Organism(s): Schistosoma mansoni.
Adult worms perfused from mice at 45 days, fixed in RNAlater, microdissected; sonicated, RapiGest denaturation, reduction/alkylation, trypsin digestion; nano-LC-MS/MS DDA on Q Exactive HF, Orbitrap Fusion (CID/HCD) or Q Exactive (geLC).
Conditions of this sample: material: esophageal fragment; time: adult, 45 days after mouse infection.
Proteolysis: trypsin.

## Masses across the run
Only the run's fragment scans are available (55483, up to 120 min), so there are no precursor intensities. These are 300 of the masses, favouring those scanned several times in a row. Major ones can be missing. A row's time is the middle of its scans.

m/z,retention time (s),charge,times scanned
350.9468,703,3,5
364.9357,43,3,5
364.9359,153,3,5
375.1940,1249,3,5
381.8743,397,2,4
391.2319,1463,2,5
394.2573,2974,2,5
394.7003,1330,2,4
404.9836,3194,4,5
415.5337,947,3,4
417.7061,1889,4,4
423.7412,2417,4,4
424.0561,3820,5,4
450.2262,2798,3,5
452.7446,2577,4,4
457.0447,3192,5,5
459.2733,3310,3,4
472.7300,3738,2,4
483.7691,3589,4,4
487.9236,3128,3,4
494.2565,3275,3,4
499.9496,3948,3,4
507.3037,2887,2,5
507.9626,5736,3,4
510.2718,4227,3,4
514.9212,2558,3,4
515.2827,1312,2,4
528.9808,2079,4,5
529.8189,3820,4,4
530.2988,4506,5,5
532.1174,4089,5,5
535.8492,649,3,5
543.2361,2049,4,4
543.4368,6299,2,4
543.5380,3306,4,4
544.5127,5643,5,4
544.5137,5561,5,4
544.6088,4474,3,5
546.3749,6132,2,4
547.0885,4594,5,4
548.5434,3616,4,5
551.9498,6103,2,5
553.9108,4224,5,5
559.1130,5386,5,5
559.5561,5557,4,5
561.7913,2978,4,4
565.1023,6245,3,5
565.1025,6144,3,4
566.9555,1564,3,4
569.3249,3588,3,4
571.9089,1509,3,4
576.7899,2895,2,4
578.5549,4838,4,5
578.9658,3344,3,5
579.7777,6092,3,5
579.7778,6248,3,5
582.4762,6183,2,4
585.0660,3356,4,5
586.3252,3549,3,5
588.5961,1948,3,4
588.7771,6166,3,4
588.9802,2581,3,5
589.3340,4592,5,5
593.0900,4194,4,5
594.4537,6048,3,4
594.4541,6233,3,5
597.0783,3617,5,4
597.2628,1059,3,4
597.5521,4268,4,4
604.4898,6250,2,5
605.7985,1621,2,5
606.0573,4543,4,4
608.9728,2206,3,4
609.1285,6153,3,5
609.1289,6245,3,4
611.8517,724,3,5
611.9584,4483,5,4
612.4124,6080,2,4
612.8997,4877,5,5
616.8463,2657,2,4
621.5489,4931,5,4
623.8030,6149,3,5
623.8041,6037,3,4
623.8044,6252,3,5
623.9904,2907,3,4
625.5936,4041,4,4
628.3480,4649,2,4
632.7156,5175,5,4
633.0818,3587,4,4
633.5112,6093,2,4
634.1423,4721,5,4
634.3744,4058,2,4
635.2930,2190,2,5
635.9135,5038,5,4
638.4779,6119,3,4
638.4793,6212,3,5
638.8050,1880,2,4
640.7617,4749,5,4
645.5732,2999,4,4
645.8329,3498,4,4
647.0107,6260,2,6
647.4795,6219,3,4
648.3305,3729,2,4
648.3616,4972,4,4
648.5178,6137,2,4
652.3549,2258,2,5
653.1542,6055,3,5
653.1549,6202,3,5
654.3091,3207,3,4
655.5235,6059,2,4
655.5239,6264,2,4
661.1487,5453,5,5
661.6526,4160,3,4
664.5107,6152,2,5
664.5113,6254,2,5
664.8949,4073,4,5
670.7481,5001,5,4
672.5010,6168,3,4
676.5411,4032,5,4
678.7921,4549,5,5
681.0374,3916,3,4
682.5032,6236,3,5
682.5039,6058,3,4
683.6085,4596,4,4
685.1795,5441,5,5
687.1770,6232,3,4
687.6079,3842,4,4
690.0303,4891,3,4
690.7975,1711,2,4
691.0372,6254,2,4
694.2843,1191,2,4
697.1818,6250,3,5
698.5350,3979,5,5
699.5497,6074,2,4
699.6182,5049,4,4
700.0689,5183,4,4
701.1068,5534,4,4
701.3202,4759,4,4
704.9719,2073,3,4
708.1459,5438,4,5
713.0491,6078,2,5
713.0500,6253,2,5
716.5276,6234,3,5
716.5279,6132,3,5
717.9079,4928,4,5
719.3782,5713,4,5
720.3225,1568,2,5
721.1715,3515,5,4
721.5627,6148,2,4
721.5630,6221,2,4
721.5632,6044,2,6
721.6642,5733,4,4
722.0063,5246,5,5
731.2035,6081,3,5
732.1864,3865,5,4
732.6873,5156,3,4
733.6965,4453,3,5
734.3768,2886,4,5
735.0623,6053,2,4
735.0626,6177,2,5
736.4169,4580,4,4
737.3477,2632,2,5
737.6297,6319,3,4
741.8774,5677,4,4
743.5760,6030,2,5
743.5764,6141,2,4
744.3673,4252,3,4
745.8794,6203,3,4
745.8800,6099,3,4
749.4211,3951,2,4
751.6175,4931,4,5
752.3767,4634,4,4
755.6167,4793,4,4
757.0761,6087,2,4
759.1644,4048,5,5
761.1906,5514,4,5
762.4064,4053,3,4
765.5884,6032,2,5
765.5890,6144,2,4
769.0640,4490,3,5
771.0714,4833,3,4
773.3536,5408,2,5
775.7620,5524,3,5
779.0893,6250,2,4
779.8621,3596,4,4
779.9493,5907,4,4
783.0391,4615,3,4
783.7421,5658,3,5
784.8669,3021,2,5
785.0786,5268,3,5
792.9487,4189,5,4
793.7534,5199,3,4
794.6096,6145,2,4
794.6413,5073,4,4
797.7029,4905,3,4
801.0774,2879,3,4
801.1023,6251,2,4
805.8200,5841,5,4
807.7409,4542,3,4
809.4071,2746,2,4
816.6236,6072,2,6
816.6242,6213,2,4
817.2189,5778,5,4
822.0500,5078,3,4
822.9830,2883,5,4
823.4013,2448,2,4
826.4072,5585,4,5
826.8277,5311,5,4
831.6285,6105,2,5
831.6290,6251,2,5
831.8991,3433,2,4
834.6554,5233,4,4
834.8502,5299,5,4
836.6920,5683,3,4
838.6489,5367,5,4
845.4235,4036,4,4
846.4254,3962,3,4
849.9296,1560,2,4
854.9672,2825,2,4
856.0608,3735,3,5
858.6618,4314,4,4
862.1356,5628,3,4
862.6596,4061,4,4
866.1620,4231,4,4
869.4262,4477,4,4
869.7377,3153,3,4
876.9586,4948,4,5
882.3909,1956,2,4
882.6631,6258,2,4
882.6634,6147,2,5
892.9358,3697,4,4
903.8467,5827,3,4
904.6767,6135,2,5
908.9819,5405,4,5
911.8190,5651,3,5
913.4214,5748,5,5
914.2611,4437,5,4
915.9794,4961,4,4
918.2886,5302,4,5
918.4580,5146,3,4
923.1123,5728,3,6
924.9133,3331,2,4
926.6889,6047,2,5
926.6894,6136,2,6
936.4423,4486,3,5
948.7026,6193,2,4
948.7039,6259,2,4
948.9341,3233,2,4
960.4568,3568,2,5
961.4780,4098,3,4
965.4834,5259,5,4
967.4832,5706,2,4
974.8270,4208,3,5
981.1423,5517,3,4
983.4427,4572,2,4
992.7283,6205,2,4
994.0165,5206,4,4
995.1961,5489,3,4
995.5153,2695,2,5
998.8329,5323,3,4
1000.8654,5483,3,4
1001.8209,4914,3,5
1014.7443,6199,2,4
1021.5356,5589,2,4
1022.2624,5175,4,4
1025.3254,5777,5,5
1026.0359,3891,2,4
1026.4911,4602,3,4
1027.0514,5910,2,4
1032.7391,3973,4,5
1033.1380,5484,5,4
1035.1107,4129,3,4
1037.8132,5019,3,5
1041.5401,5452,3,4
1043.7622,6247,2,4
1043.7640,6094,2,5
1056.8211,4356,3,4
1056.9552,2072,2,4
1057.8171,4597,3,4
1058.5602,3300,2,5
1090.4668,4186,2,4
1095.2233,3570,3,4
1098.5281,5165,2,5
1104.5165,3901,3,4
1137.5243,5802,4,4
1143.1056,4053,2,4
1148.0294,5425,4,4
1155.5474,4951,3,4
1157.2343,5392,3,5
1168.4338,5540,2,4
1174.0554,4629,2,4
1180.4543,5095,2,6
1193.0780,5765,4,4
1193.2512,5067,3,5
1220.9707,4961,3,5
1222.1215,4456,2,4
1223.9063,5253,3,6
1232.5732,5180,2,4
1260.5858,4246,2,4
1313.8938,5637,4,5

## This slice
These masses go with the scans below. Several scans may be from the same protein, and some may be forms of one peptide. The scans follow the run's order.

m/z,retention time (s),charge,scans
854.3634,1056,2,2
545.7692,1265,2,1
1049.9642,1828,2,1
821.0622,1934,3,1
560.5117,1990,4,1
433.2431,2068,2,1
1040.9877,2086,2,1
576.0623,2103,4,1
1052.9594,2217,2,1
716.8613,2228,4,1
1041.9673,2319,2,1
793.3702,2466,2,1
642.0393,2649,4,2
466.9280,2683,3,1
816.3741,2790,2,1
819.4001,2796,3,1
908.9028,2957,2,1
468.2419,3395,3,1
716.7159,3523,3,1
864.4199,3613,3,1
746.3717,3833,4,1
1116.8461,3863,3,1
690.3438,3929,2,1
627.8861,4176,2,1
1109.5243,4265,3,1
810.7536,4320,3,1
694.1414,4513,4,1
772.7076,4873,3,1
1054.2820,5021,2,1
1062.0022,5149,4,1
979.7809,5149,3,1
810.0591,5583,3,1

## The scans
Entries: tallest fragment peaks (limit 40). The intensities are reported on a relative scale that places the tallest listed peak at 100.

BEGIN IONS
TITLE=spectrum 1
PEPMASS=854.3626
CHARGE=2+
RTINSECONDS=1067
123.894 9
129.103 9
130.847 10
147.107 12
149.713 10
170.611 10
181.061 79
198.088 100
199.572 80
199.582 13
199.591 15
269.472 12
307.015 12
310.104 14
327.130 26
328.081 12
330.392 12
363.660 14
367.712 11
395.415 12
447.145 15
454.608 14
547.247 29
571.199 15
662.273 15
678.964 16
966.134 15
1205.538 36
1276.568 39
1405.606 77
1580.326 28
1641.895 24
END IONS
Proposed peptides: no reliable match

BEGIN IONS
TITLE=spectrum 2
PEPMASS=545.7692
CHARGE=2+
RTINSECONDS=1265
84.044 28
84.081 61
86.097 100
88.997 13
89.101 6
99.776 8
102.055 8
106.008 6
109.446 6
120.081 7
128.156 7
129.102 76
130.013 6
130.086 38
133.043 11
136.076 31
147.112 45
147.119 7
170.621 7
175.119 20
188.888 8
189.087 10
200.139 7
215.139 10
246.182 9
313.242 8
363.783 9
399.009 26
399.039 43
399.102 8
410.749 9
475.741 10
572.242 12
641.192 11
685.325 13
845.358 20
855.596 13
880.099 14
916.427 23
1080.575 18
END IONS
Proposed peptides:
* DNRGEIC[Carbamidomethyl]VK, high, 85%
Protein: long-chain-fatty-acid--CoA ligase (A0A3Q0KV18)
Fragment assignments: 147.112 -> y1 | 246.182 -> y2 | 572.242 -> b5 | 685.325 -> b6 | 845.358 -> b7 | 129.102 -> y1-18 | 130.086 -> y1-17 | 84.044 -> immonium E-18 | 84.081 -> immonium K-17 | 86.097 -> immonium L/I | 102.055 -> immonium E | 133.043 -> immonium C(cam)

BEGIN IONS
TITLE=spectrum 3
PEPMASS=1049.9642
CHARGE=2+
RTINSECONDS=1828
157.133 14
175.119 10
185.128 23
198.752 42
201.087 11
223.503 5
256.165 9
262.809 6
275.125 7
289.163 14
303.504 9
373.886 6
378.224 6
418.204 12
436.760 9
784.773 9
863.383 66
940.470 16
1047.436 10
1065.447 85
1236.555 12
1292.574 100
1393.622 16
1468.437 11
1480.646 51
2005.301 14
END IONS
Proposed peptides:
* AIAESM[Oxidation]STGGLSDTNTEENR, very high, 99%
Protein: Putative importin-beta 3 (A0A3Q0KE26)
Fragment assignments: 175.119 -> y1 | 289.163 -> y2 | 418.204 -> y3 | 863.383 -> y7 | 1065.447 -> y9 | 1292.574 -> y12 | 1393.622 -> y13 | 1480.646 -> y14 | 185.128 -> b2 | 256.165 -> b3 | 1236.555 -> b13 | 1047.436 -> y9-18 | 157.133 -> a2 | 201.087 -> AE internal

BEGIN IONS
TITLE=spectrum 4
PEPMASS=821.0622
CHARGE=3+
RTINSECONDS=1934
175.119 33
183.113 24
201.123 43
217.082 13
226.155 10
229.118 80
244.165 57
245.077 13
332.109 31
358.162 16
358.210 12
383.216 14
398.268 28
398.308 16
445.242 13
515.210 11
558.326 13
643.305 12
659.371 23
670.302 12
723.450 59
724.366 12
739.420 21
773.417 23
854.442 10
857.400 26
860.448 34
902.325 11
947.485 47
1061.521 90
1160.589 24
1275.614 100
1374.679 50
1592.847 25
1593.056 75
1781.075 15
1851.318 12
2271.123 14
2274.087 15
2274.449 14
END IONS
Proposed peptides:
* LDESPSESNKVDVNSSNTLSNPK, very high, 99%
Protein: PPM-type phosphatase domain-containing protein (A0A5K4F0L3)
Fragment assignments: 244.165 -> y2 | 358.210 -> y3 | 445.242 -> y4 | 558.326 -> y5 | 659.371 -> y6 | 773.417 -> y7 | 860.448 -> y8 | 947.485 -> y9 | 1061.521 -> y10 | 1160.589 -> y11 | 1275.614 -> y12 | 1374.679 -> y13 | 229.118 -> b2 | 358.162 -> b3 | 226.155 -> y2-18 | 201.123 -> a2 | 217.082 -> ES internal | 245.077 -> DE internal | 332.109 -> DES internal | 515.210 -> PSESN internal | 643.305 -> PSESNK internal

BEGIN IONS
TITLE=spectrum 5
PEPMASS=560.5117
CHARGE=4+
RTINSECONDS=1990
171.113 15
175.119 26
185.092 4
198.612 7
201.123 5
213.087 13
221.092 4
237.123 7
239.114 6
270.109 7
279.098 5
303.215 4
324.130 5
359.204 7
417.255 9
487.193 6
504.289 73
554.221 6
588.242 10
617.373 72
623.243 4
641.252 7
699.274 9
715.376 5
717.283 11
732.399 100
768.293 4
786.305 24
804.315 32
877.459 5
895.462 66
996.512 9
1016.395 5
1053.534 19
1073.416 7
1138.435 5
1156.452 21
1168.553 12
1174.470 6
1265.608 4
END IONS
Proposed peptides:
* GLYGEHTESPDGTYDISNKR, very high, 99%
Protein: Taurocyamine kinase (Smp_194770, P16641)
Fragment assignments: 175.119 -> y1 | 303.215 -> y2 | 417.255 -> y3 | 504.289 -> y4 | 617.373 -> y5 | 732.399 -> y6 | 895.462 -> y7 | 996.512 -> y8 | 1053.534 -> y9 | 1168.553 -> y10 | 1265.608 -> y11 | 171.113 -> b2 | 715.376 -> y6-17 | 877.459 -> y7-18 | 185.092 -> SP internal | 201.123 -> IS internal | 213.087 -> PD internal | 221.092 -> YG internal | 239.114 -> HT internal | 270.109 -> PDG internal | 279.098 -> YD internal | 324.130 -> GEH internal | 487.193 -> YGEH internal

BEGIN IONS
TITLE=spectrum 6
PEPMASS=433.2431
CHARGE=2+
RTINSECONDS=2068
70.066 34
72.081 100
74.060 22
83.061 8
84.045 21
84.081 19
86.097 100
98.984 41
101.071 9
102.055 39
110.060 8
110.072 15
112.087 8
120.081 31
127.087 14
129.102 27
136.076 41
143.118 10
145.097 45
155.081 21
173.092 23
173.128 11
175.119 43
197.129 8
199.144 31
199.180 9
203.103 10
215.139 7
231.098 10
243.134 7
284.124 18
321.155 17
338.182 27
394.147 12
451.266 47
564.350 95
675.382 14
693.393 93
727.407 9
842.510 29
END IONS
Proposed peptides:
* ATELLYR, very high, 99%
Protein: Hydroxymethylglutaryl-CoA synthase (A0A5K4FCR8)
Fragment assignments: 175.119 -> y1 | 338.182 -> y2 | 451.266 -> y3 | 564.350 -> y4 | 693.393 -> y5 | 173.092 -> b2 | 321.155 -> y2-17 | 675.382 -> y5-18 | 155.081 -> b2-18 | 284.124 -> b3-18 | 145.097 -> a2 | 203.103 -> TE-28 internal | 215.139 -> EL-28 internal | 231.098 -> TE internal | 243.134 -> EL internal | 74.060 -> immonium T | 84.045 -> immonium E-18 | 86.097 -> immonium L/I | 102.055 -> immonium E | 112.087 -> immonium R-17 | 136.076 -> immonium Y

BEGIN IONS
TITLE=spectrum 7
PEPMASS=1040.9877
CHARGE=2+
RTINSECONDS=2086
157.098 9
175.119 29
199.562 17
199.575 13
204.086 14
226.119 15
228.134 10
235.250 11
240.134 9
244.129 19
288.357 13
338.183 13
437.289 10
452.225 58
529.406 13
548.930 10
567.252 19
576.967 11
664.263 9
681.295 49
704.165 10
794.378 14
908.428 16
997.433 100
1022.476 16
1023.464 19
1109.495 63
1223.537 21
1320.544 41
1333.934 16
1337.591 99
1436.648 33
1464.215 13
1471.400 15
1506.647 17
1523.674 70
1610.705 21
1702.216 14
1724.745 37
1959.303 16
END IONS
Proposed peptides:
* VGSINSSVNNSNNLNDNYR, very high, 99%
Protein: WH2 domain-containing protein (A0A5K4EZQ8)
Fragment assignments: 175.119 -> y1 | 338.183 -> y2 | 452.225 -> y3 | 567.252 -> y4 | 681.295 -> y5 | 794.378 -> y6 | 908.428 -> y7 | 1022.476 -> y8 | 1109.495 -> y9 | 1223.537 -> y10 | 1337.591 -> y11 | 1436.648 -> y12 | 1523.674 -> y13 | 1610.705 -> y14 | 1724.745 -> y15 | 157.098 -> b2 | 244.129 -> b3 | 664.263 -> y5-17 | 1320.544 -> y11-17 | 1506.647 -> y13-17 | 226.119 -> b3-18 | 228.134 -> IN internal

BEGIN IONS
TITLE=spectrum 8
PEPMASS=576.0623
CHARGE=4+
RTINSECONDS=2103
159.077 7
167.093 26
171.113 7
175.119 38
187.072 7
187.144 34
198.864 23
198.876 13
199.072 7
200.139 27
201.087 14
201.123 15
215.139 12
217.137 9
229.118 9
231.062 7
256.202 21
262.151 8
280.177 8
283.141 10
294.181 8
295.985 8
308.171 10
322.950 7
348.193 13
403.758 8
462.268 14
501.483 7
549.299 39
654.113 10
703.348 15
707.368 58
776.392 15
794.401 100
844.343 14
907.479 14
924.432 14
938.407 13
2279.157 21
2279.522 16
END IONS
Proposed peptides:
* RKGVLTNSPGQGGAAISGTSLSSR, high, 90%
Protein: Histone H2A (G4VN61)
Fragment assignments: 175.119 -> y1 | 262.151 -> y2 | 462.268 -> y4 | 549.299 -> y5 | 707.368 -> y7 | 794.401 -> y8 | 907.479 -> y9 | 776.392 -> y8-18 | 159.077 -> GT internal | 187.144 -> LT-28 internal | 201.123 -> IS internal | 215.139 -> LT internal | 283.141 -> PGQ internal

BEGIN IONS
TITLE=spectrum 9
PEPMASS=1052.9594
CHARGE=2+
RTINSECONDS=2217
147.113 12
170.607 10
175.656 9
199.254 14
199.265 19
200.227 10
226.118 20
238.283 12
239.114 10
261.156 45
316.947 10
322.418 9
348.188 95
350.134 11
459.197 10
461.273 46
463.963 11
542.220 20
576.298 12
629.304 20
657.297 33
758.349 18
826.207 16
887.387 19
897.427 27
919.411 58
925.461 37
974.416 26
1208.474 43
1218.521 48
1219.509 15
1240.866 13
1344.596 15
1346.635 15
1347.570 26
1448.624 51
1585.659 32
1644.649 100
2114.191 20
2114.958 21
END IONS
Proposed peptides:
* GLYGEHTESPDGTYDISNK, carrying a sodium ion in place of a proton (+21.982 Da) at an undetermined site, high, 90%
Protein: Taurocyamine kinase (Smp_194770, P16641)
Fragment assignments: 147.113 -> y1 | 261.156 -> y2 | 348.188 -> y3 | 461.273 -> y4 | 576.298 -> y5 | 897.427 -> y8 | 1218.521 -> y11 | 1347.570 -> y12 | 1448.624 -> y13 | 1585.659 -> y14 | 657.297 -> b6 | 758.349 -> b7 | 887.387 -> b8 | 974.416 -> b9 | 1208.474 -> b11 | 1644.649 -> b15 | 629.304 -> a6 | 239.114 -> HT internal | 350.134 -> YGE internal

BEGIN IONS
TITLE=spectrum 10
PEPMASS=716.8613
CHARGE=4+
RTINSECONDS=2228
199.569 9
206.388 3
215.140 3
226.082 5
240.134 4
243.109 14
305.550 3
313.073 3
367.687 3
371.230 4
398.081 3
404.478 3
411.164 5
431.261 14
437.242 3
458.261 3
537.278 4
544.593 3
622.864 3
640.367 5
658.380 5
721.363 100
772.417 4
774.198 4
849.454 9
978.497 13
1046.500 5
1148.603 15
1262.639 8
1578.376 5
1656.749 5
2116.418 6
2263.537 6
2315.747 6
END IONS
Proposed peptides:
* SKLETVNQAGGFNQQNGLEKPSAYQR, high, 90%
Protein: Putative importin-beta 3 (A0A3Q0KE26)
Fragment assignments: 537.278 -> y4 | 721.363 -> y6 | 849.454 -> y7 | 978.497 -> y8 | 1148.603 -> y10 | 1262.639 -> y11 | 458.261 -> b4 | 658.380 -> b6 | 772.417 -> b7 | 640.367 -> b6-18 | 243.109 -> NQ internal | 371.230 -> KLE internal

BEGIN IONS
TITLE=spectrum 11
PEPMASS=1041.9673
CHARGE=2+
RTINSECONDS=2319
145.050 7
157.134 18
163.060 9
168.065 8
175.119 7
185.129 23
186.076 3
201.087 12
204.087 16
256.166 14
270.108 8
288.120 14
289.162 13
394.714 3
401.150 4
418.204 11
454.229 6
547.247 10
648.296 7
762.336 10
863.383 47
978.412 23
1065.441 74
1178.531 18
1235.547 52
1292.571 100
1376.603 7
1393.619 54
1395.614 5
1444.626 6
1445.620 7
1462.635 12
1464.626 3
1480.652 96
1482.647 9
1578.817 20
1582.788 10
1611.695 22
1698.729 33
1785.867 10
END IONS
Relative to scan 3, this peptide measures about 15.99 Da lighter. Shared peaks include that scan's y1, y2, y3, y7, y9, y12, y13 and y14.
Proposed peptides:
* AIAESMSTGGLSDTNTEENR, very high, 99%
Protein: Putative importin-beta 3 (A0A3Q0KE26)
Fragment assignments: 175.119 -> y1 | 289.162 -> y2 | 418.204 -> y3 | 547.247 -> y4 | 648.296 -> y5 | 762.336 -> y6 | 863.383 -> y7 | 978.412 -> y8 | 1065.441 -> y9 | 1178.531 -> y10 | 1235.547 -> y11 | 1292.571 -> y12 | 1393.619 -> y13 | 1480.652 -> y14 | 1611.695 -> y15 | 1698.729 -> y16 | 185.129 -> b2 | 256.166 -> b3 | 1376.603 -> y13-17 | 1462.635 -> y14-18 | 454.229 -> b5-18 | 157.134 -> a2 | 201.087 -> AE internal | 270.108 -> AES-18 internal | 288.120 -> AES internal

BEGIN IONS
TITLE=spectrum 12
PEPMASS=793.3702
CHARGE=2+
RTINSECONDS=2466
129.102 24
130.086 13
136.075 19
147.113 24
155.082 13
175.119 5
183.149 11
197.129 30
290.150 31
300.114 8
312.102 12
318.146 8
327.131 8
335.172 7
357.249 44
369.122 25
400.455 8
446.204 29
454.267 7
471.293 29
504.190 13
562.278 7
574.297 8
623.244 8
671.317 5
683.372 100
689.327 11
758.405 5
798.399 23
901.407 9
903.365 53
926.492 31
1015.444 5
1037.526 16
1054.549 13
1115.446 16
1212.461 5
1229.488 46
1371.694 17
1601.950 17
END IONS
Proposed peptides: not identified

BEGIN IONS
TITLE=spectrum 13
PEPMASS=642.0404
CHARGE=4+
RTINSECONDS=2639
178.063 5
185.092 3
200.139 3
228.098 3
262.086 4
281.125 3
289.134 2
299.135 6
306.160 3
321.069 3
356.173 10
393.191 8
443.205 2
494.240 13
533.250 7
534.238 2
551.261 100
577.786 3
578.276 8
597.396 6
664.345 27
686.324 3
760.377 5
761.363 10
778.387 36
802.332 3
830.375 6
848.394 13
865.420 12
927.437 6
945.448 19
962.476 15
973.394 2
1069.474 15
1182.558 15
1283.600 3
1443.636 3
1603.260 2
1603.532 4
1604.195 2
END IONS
Proposed peptides:
* FAHSDKYGYITC[Carbamidomethyl]C[Carbamidomethyl]PSNLGTSMR, very high, 99%
Protein: Taurocyamine kinase (Smp_194770, P16641)
Fragment assignments: 306.160 -> y2 | 393.191 -> y3 | 494.240 -> y4 | 551.261 -> y5 | 664.345 -> y6 | 778.387 -> y7 | 865.420 -> y8 | 962.476 -> y9 | 830.375 -> y14^2 | 356.173 -> b3 | 443.205 -> b4 | 686.324 -> b6 | 1069.474 -> b9 | 1182.558 -> b10 | 1283.600 -> b11 | 1443.636 -> b12 | 802.332 -> b13^2 | 289.134 -> y2-17 | 533.250 -> y5-18 | 534.238 -> y5-17 | 760.377 -> y7-18 | 761.363 -> y7-17 | 848.394 -> y8-17 | 945.448 -> y9-17 | 185.092 -> PS internal | 262.086 -> TC[Carbamidomethyl] internal | 281.125 -> PSN-18 internal | 299.135 -> PSN internal | 321.069 -> C[Carbamidomethyl]C[Carbamidomethyl] internal

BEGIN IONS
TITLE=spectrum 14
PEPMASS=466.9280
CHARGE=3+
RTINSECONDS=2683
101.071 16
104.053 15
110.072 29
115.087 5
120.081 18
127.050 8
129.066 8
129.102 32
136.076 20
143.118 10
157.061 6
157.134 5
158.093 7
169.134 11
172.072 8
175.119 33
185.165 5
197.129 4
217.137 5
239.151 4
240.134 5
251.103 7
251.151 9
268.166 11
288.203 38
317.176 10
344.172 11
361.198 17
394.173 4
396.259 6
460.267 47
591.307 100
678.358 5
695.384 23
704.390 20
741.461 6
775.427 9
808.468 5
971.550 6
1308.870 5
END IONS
Proposed peptides:
* GNQKPVAIMVWR, very high, 99%
Protein: Oligosaccharyltransferase complex subunit (Q15ES2)
Fragment assignments: 175.119 -> y1 | 361.198 -> y2 | 460.267 -> y3 | 591.307 -> y4 | 704.390 -> y5 | 775.427 -> y6 | 971.550 -> y8 | 172.072 -> b2 | 695.384 -> b7 | 808.468 -> b8 | 158.093 -> y1-17 | 344.172 -> y2-17 | 678.358 -> b7-17 | 169.134 -> PV-28 internal | 197.129 -> PV internal | 268.166 -> PVA internal | 396.259 -> KPVA internal | 101.071 -> immonium Q | 104.053 -> immonium M

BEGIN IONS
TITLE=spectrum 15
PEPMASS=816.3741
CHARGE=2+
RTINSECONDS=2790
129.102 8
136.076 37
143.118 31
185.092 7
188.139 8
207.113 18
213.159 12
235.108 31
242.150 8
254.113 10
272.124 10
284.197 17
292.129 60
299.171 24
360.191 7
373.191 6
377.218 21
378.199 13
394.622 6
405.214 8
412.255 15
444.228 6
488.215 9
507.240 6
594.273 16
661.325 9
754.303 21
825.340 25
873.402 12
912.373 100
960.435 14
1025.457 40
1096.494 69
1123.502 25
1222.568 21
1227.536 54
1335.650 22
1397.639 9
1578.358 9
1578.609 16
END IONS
Proposed peptides:
* YAGLMAISAC[Carbamidomethyl]SEGSSK, very high, 99%
Protein: Putative importin-beta 3 (A0A3Q0KE26)
Fragment assignments: 378.199 -> y4 | 507.240 -> y5 | 594.273 -> y6 | 754.303 -> y7 | 825.340 -> y8 | 912.373 -> y9 | 1025.457 -> y10 | 1096.494 -> y11 | 1227.536 -> y12 | 1397.639 -> y14 | 235.108 -> b2 | 292.129 -> b3 | 405.214 -> b4 | 129.102 -> y1-18 | 360.191 -> y4-18 | 207.113 -> a2 | 377.218 -> a4 | 242.150 -> AGL internal | 373.191 -> AGLM internal | 136.076 -> immonium Y

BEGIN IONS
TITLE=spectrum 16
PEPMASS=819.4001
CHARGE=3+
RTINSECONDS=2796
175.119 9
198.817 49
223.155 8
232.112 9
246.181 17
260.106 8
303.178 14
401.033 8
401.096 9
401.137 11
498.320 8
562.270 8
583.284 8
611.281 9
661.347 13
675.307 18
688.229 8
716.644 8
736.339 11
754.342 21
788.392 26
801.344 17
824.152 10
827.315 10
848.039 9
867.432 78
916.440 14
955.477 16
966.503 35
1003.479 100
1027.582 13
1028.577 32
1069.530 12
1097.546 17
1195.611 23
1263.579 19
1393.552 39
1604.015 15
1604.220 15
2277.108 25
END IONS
Proposed peptides:
* HIQSNSSLVEVC[Carbamidomethyl]VSQLNEEQR, high, 90%
Protein: Putative importin-beta 3 (A0A3Q0KE26)
Fragment assignments: 175.119 -> y1 | 303.178 -> y2 | 675.307 -> y5 | 788.392 -> y6 | 1003.479 -> y8 | 754.342 -> b7 | 867.432 -> b8 | 966.503 -> b9 | 562.270 -> b5-18 | 736.339 -> b7-18 | 223.155 -> a2 | 232.112 -> VC[Carbamidomethyl]-28 internal | 260.106 -> VC[Carbamidomethyl] internal

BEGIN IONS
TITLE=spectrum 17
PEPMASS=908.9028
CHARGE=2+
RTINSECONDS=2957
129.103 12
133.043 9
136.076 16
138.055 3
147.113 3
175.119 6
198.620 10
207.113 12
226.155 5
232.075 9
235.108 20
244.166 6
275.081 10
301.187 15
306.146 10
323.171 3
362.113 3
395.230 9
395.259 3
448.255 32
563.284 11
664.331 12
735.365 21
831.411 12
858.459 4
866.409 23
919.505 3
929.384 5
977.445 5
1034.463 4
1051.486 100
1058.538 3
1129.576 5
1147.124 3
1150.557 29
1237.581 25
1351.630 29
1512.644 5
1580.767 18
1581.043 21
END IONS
Proposed peptides:
* YAAC[Carbamidomethyl]NSVGQMATDFGPK, very high, 99%
Protein: Putative importin-beta 3 (A0A3Q0KE26)
Fragment assignments: 147.113 -> y1 | 244.166 -> y2 | 301.187 -> y3 | 448.255 -> y4 | 563.284 -> y5 | 664.331 -> y6 | 735.365 -> y7 | 866.409 -> y8 | 1051.486 -> y10 | 1150.557 -> y11 | 1237.581 -> y12 | 1351.630 -> y13 | 235.108 -> b2 | 306.146 -> b3 | 129.103 -> y1-18 | 226.155 -> y2-18 | 977.445 -> y9-17 | 1034.463 -> y10-17 | 207.113 -> a2 | 232.075 -> AC[Carbamidomethyl] internal | 275.081 -> C[Carbamidomethyl]N internal | 362.113 -> C[Carbamidomethyl]NS internal | 133.043 -> immonium C(cam) | 136.076 -> immonium Y

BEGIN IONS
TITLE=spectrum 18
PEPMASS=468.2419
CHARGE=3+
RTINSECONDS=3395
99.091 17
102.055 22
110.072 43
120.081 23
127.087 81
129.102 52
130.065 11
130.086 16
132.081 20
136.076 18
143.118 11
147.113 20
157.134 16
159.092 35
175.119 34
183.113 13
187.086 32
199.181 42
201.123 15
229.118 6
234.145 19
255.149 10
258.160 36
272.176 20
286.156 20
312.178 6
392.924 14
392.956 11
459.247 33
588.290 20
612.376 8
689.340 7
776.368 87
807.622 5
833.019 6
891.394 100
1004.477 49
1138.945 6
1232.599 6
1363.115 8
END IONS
Proposed peptides:
* VWLLDSTEFHR, very high, 99%
Protein: BSD domain-containing protein (A0A3Q0KE07)
Fragment assignments: 175.119 -> y1 | 312.178 -> y2 | 459.247 -> y3 | 588.290 -> y4 | 689.340 -> y5 | 776.368 -> y6 | 891.394 -> y7 | 1004.477 -> y8 | 286.156 -> b2 | 258.160 -> a2 | 201.123 -> LD-28 internal | 229.118 -> LD internal | 102.055 -> immonium E | 110.072 -> immonium H | 120.081 -> immonium F | 159.092 -> immonium W

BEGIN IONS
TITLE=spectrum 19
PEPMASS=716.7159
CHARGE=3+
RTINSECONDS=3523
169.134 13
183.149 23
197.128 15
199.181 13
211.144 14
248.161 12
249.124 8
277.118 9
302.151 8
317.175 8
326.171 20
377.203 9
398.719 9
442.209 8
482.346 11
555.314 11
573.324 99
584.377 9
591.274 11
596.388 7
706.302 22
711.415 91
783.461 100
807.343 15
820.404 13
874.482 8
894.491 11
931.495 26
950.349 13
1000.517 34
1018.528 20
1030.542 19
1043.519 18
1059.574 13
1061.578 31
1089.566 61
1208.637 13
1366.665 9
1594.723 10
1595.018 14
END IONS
Proposed peptides:
* RLLVNDYGSAFEPLPVETK, very high, 99%
Protein: Putative importin-beta 3 (A0A3Q0KE26)
Fragment assignments: 248.161 -> y2 | 377.203 -> y3 | 573.324 -> y5 | 783.461 -> y7 | 1059.574 -> y9 | 482.346 -> b4 | 596.388 -> b5 | 711.415 -> b6 | 874.482 -> b7 | 931.495 -> b8 | 1018.528 -> b9 | 1089.566 -> b10 | 555.314 -> y5-18 | 894.491 -> y8-18 | 1000.517 -> b9-18 | 1061.578 -> a10 | 169.134 -> PV-28 internal | 183.149 -> PL-28 internal | 197.128 -> PV internal | 211.144 -> PL internal | 249.124 -> FE-28 internal | 277.118 -> FE internal | 326.171 -> PVE internal

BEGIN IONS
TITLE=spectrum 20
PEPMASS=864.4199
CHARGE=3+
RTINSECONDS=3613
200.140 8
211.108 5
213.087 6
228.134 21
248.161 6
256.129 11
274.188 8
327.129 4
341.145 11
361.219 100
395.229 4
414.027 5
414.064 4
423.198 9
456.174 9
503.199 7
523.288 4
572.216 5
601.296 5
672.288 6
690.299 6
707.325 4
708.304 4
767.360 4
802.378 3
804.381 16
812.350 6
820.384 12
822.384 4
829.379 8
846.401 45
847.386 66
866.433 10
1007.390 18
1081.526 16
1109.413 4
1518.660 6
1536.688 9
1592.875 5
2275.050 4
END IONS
Proposed peptides:
* NLNPNEFLLPDNESQTNQQFTK, high, 90%
Protein: BSD domain-containing protein (A0A3Q0KE07)
Fragment assignments: 248.161 -> y2 | 395.229 -> y3 | 523.288 -> y4 | 866.433 -> y7 | 1081.526 -> y9 | 1536.688 -> y13 | 228.134 -> b2 | 829.379 -> b7 | 211.108 -> b2-17 | 812.350 -> b7-17 | 200.140 -> a2 | 327.129 -> PDN internal | 341.145 -> PNE internal | 456.174 -> PDNE internal | 601.296 -> PNEFL internal

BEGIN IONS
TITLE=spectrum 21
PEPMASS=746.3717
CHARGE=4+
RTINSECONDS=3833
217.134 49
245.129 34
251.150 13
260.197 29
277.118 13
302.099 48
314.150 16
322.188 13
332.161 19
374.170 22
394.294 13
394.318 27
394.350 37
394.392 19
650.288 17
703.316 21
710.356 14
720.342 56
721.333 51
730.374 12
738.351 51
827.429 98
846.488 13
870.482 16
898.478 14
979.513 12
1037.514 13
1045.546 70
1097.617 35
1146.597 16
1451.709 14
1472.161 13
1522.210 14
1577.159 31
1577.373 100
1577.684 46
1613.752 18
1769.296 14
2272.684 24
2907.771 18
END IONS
Proposed peptides:
* QLSHNSAPFEPTFRPEGLFPGSYYLK, low, 60%
Protein: Hydroxymethylglutaryl-CoA synthase (A0A5K4FCR8), if the peptide is right
Fragment assignments: 260.197 -> y2 | 730.374 -> y6 | 827.429 -> y7 | 738.351 -> b7 | 650.288 -> b6-17 | 720.342 -> b7-18 | 721.333 -> b7-17 | 710.356 -> a7 | 374.170 -> PFE internal

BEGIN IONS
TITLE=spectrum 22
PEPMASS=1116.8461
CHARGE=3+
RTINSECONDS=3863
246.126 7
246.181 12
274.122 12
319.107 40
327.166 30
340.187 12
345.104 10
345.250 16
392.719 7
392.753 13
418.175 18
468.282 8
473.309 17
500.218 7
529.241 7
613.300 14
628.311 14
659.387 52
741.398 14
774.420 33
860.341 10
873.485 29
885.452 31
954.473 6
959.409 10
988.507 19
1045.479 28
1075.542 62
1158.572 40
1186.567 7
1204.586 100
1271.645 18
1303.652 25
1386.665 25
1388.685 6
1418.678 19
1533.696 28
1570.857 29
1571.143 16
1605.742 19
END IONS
Proposed peptides:
* SAC[Carbamidomethyl]VKPEIC[Carbamidomethyl]ILDNDEADDVESDVDWQVVK, very high, 99%
Protein: Putative importin-beta 3 (A0A3Q0KE26)
Fragment assignments: 246.181 -> y2 | 345.250 -> y3 | 473.309 -> y4 | 659.387 -> y5 | 774.420 -> y6 | 873.485 -> y7 | 988.507 -> y8 | 1075.542 -> y9 | 1204.586 -> y10 | 1303.652 -> y11 | 1418.678 -> y12 | 1533.696 -> y13 | 319.107 -> b3 | 418.175 -> b4 | 885.452 -> b8 | 1045.479 -> b9 | 1158.572 -> b10 | 1271.645 -> b11 | 1386.665 -> b12 | 1186.567 -> y10-18 | 529.241 -> b5-17 | 246.126 -> IC[Carbamidomethyl]-28 internal | 274.122 -> IC[Carbamidomethyl] internal | 340.187 -> PEI internal | 345.104 -> DND internal | 468.282 -> KPEI internal | 500.218 -> PEIC[Carbamidomethyl] internal | 613.300 -> PEIC[Carbamidomethyl]I internal

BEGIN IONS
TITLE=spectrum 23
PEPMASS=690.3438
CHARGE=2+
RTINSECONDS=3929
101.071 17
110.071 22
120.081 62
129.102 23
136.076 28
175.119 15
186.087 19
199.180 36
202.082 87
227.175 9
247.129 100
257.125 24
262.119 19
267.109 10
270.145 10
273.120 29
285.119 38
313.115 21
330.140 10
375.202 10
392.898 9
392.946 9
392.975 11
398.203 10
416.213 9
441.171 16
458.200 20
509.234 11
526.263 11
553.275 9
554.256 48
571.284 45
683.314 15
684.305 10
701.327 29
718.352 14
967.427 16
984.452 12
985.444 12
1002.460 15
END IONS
Proposed peptides:
* SNAGQLFNSTLID, very high, 99%
Protein: Ribulose-phosphate 3-epimerase (G4VE51)
Fragment assignments: 247.129 -> y2 | 202.082 -> b2 | 273.120 -> b3 | 330.140 -> b4 | 458.200 -> b5 | 571.284 -> b6 | 718.352 -> b7 | 313.115 -> b4-17 | 441.171 -> b5-17 | 553.275 -> b6-18 | 554.256 -> b6-17 | 701.327 -> b7-17 | 1002.460 -> b10-18 | 186.087 -> NA internal | 199.180 -> LI-28 internal | 227.175 -> LI internal | 257.125 -> AGQ internal | 262.119 -> FN internal | 375.202 -> LFN internal | 416.213 -> NSTL internal | 101.071 -> immonium Q | 120.081 -> immonium F

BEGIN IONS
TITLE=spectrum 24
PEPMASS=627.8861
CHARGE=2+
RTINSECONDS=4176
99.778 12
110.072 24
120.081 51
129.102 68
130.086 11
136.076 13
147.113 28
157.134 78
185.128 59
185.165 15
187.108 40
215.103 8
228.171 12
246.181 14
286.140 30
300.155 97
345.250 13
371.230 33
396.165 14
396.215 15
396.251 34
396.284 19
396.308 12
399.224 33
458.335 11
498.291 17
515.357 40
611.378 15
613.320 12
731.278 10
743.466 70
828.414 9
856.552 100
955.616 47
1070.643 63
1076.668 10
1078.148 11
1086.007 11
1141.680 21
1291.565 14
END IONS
Proposed peptides:
* LADVLDLGLVVK, very high, 99%
Protein: long-chain-fatty-acid--CoA ligase (A0A3Q0KV18)
Fragment assignments: 147.113 -> y1 | 246.181 -> y2 | 345.250 -> y3 | 458.335 -> y4 | 515.357 -> y5 | 743.466 -> y7 | 856.552 -> y8 | 955.616 -> y9 | 1070.643 -> y10 | 1141.680 -> y11 | 185.128 -> b2 | 300.155 -> b3 | 399.224 -> b4 | 129.102 -> y1-18 | 130.086 -> y1-17 | 228.171 -> y2-18 | 157.134 -> a2 | 371.230 -> a4 | 187.108 -> DV-28 internal | 215.103 -> DV internal | 286.140 -> ADV internal

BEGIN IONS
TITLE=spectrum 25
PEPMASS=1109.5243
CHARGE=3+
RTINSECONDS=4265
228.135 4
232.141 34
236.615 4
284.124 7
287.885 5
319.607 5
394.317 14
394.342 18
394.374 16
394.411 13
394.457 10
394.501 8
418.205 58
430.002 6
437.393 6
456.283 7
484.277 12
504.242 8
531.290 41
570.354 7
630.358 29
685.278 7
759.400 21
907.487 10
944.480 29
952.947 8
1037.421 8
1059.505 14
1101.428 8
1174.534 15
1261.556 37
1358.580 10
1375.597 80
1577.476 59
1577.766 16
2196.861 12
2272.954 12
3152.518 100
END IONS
Proposed peptides:
* GVVDLVNNLTEPADSAENLNSDDNAEVLGEGR, high, 90%
Protein: BSD domain-containing protein (A0A3Q0KE07)
Fragment assignments: 232.141 -> y2 | 418.205 -> y4 | 531.290 -> y5 | 630.358 -> y6 | 759.400 -> y7 | 944.480 -> y9 | 1059.505 -> y10 | 1174.534 -> y11 | 1261.556 -> y12 | 484.277 -> b5 | 1358.580 -> y13-17 | 907.487 -> b9-17 | 456.283 -> a5 | 228.135 -> NL internal | 284.124 -> PAD internal

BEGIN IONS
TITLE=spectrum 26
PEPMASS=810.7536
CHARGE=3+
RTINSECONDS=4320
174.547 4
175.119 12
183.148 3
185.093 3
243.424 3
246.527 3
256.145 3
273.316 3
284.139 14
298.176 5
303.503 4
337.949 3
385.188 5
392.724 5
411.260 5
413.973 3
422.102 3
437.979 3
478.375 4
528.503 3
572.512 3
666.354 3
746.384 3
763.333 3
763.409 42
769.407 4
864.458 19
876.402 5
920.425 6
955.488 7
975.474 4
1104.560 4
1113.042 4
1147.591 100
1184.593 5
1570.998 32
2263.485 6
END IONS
Proposed peptides:
* SPIITEQWTQVPWTPYVTQR, very high, 99%
Protein: Large ribosomal subunit protein uL3m (C4QKQ4)
Fragment assignments: 175.119 -> y1 | 666.354 -> y5 | 763.409 -> y6 | 864.458 -> y7 | 1147.591 -> y9 | 185.093 -> b2 | 298.176 -> b3 | 411.260 -> b4 | 769.407 -> b7 | 955.488 -> b8 | 1184.593 -> b10 | 746.384 -> y6-17 | 256.145 -> PW-28 internal | 284.139 -> PW internal | 385.188 -> PWT internal

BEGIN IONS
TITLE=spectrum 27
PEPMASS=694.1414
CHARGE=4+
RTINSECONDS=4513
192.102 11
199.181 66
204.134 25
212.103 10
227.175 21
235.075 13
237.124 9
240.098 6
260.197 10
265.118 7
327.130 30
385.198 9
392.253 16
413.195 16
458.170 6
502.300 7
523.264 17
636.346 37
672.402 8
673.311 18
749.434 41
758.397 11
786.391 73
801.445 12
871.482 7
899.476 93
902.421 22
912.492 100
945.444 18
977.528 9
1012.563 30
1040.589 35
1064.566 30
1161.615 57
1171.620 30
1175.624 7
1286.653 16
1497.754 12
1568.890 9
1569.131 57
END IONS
Proposed peptides:
* IISM[Oxidation]QQGGNLAAVYKRLIEGINAIGK, low, 60%
Protein: Taurocyamine kinase (Smp_194770, P16641), if the peptide is right
Fragment assignments: 204.134 -> y2 | 502.300 -> y5 | 672.402 -> y7 | 801.445 -> y8 | 227.175 -> b2 | 945.444 -> b9 | 199.181 -> a2
Further peaks fit a co-eluting peptide: GAFHPYILIYTPNDMKYILNYAR/4 at m/z 694.11, with 413.195 -> b4 | 523.264 -> y4 | 636.346 -> y5 | 673.311 -> b6 | 749.434 -> y6 | 786.391 -> b7 | 899.476 -> b8 | 912.492 -> y7 | 1012.563 -> b9 | 1040.589 -> y8 | 1171.620 -> y9 | 1175.624 -> b10 | 1286.653 -> y10 | 1497.754 -> y12

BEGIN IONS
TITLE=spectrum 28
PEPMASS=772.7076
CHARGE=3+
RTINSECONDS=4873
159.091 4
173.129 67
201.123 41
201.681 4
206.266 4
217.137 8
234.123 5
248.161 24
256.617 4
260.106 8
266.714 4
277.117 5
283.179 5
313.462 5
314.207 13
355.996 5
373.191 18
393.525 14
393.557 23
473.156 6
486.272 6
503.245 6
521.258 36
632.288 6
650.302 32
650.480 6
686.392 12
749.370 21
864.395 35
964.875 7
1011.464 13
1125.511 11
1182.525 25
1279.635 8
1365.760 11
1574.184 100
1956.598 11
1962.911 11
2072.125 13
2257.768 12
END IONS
Proposed peptides:
* TVLMQLFETAGNFDVEGTDTK, very high, 99%
Protein: Hydroxymethylglutaryl-CoA synthase (A0A5K4FCR8)
Fragment assignments: 248.161 -> y2 | 521.258 -> y5 | 650.302 -> y6 | 749.370 -> y7 | 864.395 -> y8 | 1011.464 -> y9 | 1125.511 -> y10 | 1182.525 -> y11 | 201.123 -> b2 | 314.207 -> b3 | 686.392 -> b6 | 503.245 -> y5-18 | 632.288 -> y6-18 | 173.129 -> a2 | 260.106 -> MQ internal | 277.117 -> FE internal | 373.191 -> LMQ internal | 486.272 -> LMQL internal

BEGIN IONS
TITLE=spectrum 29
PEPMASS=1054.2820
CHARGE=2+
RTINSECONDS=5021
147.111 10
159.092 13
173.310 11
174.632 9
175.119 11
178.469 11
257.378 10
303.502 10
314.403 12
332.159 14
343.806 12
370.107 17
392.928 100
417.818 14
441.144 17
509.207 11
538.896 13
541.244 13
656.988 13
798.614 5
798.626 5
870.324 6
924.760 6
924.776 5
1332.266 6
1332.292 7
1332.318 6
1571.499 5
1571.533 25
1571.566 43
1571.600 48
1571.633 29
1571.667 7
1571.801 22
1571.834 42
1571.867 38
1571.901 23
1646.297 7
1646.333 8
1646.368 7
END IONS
Proposed peptides: not identified

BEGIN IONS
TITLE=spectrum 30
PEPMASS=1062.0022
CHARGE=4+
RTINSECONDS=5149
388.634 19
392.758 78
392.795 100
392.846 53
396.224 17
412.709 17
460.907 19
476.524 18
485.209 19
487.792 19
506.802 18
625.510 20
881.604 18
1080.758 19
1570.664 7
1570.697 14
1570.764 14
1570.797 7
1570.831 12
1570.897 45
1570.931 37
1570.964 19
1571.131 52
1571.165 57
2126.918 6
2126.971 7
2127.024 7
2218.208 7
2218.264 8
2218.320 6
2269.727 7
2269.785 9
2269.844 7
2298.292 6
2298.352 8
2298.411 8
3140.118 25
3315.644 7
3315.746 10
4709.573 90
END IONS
Proposed peptides: unidentified

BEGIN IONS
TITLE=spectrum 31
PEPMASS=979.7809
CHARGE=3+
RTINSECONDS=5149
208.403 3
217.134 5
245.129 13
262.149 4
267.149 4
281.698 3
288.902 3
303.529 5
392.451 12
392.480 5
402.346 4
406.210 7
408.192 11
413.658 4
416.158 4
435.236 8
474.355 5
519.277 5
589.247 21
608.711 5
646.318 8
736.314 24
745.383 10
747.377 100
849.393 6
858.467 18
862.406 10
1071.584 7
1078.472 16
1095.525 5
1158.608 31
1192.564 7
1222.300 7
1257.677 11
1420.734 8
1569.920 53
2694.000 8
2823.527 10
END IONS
Proposed peptides: no reliable match
Some peaks fit a peptide that may have been co-isolated: FFPFYVSNVLVGLDEGR/2 at m/z 980.01, with 646.318 -> y6 | 745.383 -> y7 | 858.467 -> y8 | 1071.584 -> y10 | 1158.608 -> y11 | 1257.677 -> y12 | 1420.734 -> y13

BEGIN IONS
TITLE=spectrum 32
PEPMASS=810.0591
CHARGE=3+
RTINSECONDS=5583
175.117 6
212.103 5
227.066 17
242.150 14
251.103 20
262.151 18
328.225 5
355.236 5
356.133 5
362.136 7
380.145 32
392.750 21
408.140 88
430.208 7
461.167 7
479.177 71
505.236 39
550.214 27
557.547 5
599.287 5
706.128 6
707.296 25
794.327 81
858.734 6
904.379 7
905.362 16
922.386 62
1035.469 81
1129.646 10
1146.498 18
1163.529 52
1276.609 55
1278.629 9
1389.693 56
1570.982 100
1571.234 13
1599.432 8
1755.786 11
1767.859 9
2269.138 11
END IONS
Proposed peptides:
* [Acetyl]-SDYAAFQTLLLQLQSSDNESR, very high, 99%
Protein: Putative importin-beta 3 (A0A3Q0KE26)
Fragment assignments: 175.117 -> y1 | 262.151 -> y2 | 505.236 -> y4 | 707.296 -> y6 | 794.327 -> y7 | 922.386 -> y8 | 1035.469 -> y9 | 1163.529 -> y10 | 1276.609 -> y11 | 1389.693 -> y12 | 408.140 -> b3 | 479.177 -> b4 | 550.214 -> b5 | 904.379 -> y8-18 | 905.362 -> y8-17 | 1146.498 -> y10-17 | 227.066 -> b2-18 | 461.167 -> b4-18 | 380.145 -> a3 | 242.150 -> LQ internal | 328.225 -> TLL internal | 355.236 -> LLQ internal

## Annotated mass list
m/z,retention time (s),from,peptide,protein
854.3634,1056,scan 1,no label,-
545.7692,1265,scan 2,DNRGEIC[Carbamidomethyl]VK,long-chain-fatty-acid--CoA ligase (A0A3Q0KV18)
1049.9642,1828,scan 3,AIAESM[Oxidation]STGGLSDTNTEENR,Putative importin-beta 3 (A0A3Q0KE26)
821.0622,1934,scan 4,LDESPSESNKVDVNSSNTLSNPK,PPM-type phosphatase domain-containing protein (A0A5K4F0L3)
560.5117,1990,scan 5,GLYGEHTESPDGTYDISNKR,Smp_194770
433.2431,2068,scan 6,ATELLYR,Hydroxymethylglutaryl-CoA synthase (A0A5K4FCR8)
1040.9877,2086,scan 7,VGSINSSVNNSNNLNDNYR,WH2 domain-containing protein (A0A5K4EZQ8)
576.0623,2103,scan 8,RKGVLTNSPGQGGAAISGTSLSSR,Histone H2A (G4VN61)
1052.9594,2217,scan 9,GLYGEHTESPDGTYDISNK + a sodium ion in place of a proton (+21.982 Da) (site open),Smp_194770
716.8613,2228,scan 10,SKLETVNQAGGFNQQNGLEKPSAYQR,Putative importin-beta 3 (A0A3Q0KE26)
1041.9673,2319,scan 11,AIAESMSTGGLSDTNTEENR,Putative importin-beta 3 (A0A3Q0KE26)
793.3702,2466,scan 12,no label,-
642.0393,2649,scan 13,FAHSDKYGYITC[Carbamidomethyl]C[Carbamidomethyl]PSNLGTSMR,Smp_194770
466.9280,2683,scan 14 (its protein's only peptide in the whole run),GNQKPVAIMVWR,Oligosaccharyltransferase complex subunit (Q15ES2) (rests on one peptide)
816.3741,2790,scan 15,YAGLMAISAC[Carbamidomethyl]SEGSSK,Putative importin-beta 3 (A0A3Q0KE26)
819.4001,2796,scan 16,HIQSNSSLVEVC[Carbamidomethyl]VSQLNEEQR,Putative importin-beta 3 (A0A3Q0KE26)
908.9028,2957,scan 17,YAAC[Carbamidomethyl]NSVGQMATDFGPK,Putative importin-beta 3 (A0A3Q0KE26)
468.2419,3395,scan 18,VWLLDSTEFHR,BSD domain-containing protein (A0A3Q0KE07)
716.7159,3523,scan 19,RLLVNDYGSAFEPLPVETK,Putative importin-beta 3 (A0A3Q0KE26)
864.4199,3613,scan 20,NLNPNEFLLPDNESQTNQQFTK,BSD domain-containing protein (A0A3Q0KE07)
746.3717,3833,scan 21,QLSHNSAPFEPTFRPEGLFPGSYYLK (uncertain),"Hydroxymethylglutaryl-CoA synthase (A0A5K4FCR8), if the peptide is right"
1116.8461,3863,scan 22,SAC[Carbamidomethyl]VKPEIC[Carbamidomethyl]ILDNDEADDVESDVDWQVVK,Putative importin-beta 3 (A0A3Q0KE26)
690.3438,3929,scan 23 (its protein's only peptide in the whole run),SNAGQLFNSTLID,Ribulose-phosphate 3-epimerase (G4VE51) (rests on one peptide)
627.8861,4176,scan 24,LADVLDLGLVVK,long-chain-fatty-acid--CoA ligase (A0A3Q0KV18)
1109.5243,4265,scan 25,GVVDLVNNLTEPADSAENLNSDDNAEVLGEGR,BSD domain-containing protein (A0A3Q0KE07)
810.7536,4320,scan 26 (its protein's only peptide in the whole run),SPIITEQWTQVPWTPYVTQR,Large ribosomal subunit protein uL3m (C4QKQ4) (rests on one peptide)
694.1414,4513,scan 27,IISM[Oxidation]QQGGNLAAVYKRLIEGINAIGK (uncertain),"Smp_194770, if the peptide is right"
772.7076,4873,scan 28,TVLMQLFETAGNFDVEGTDTK,Hydroxymethylglutaryl-CoA synthase (A0A5K4FCR8)
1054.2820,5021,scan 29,no label,-
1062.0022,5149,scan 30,no label,-
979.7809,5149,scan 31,no label,-
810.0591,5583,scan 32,[Acetyl]-SDYAAFQTLLLQLQSSDNESR,Putative importin-beta 3 (A0A3Q0KE26)

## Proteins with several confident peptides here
- Scans 2 and 24: 2 peptides of long-chain-fatty-acid--CoA ligase (A0A3Q0KV18). These scans cover residues 462-473 and 475-483 of its 678 residues.
- Scans 3, 10, 11, 15, 16, 17, 19, 22 and 32: 8 peptides of Putative importin-beta 3 (A0A3Q0KE26). These scans cover residues 2-22, 64-82, 374-389, 415-431, 632-660, 1045-1090 and 1097-1117 of its 1127 residues.
- Scans 5, 9 and 13: 3 peptides of Taurocyamine kinase (Smp_194770, P16641). These scans cover residues 649-670 and 700-719 of its 746 residues. Scan 27 may belong here too.
- Scans 6 and 28: 2 peptides of Hydroxymethylglutaryl-CoA synthase (A0A5K4FCR8). These scans cover residues 105-125 and 361-367 of its 514 residues. Scan 21 may belong here too.
- Scans 18, 20 and 25: 3 peptides of BSD domain-containing protein (A0A3Q0KE07). These scans cover residues 8-39, 201-222 and 398-408 of its 691 residues.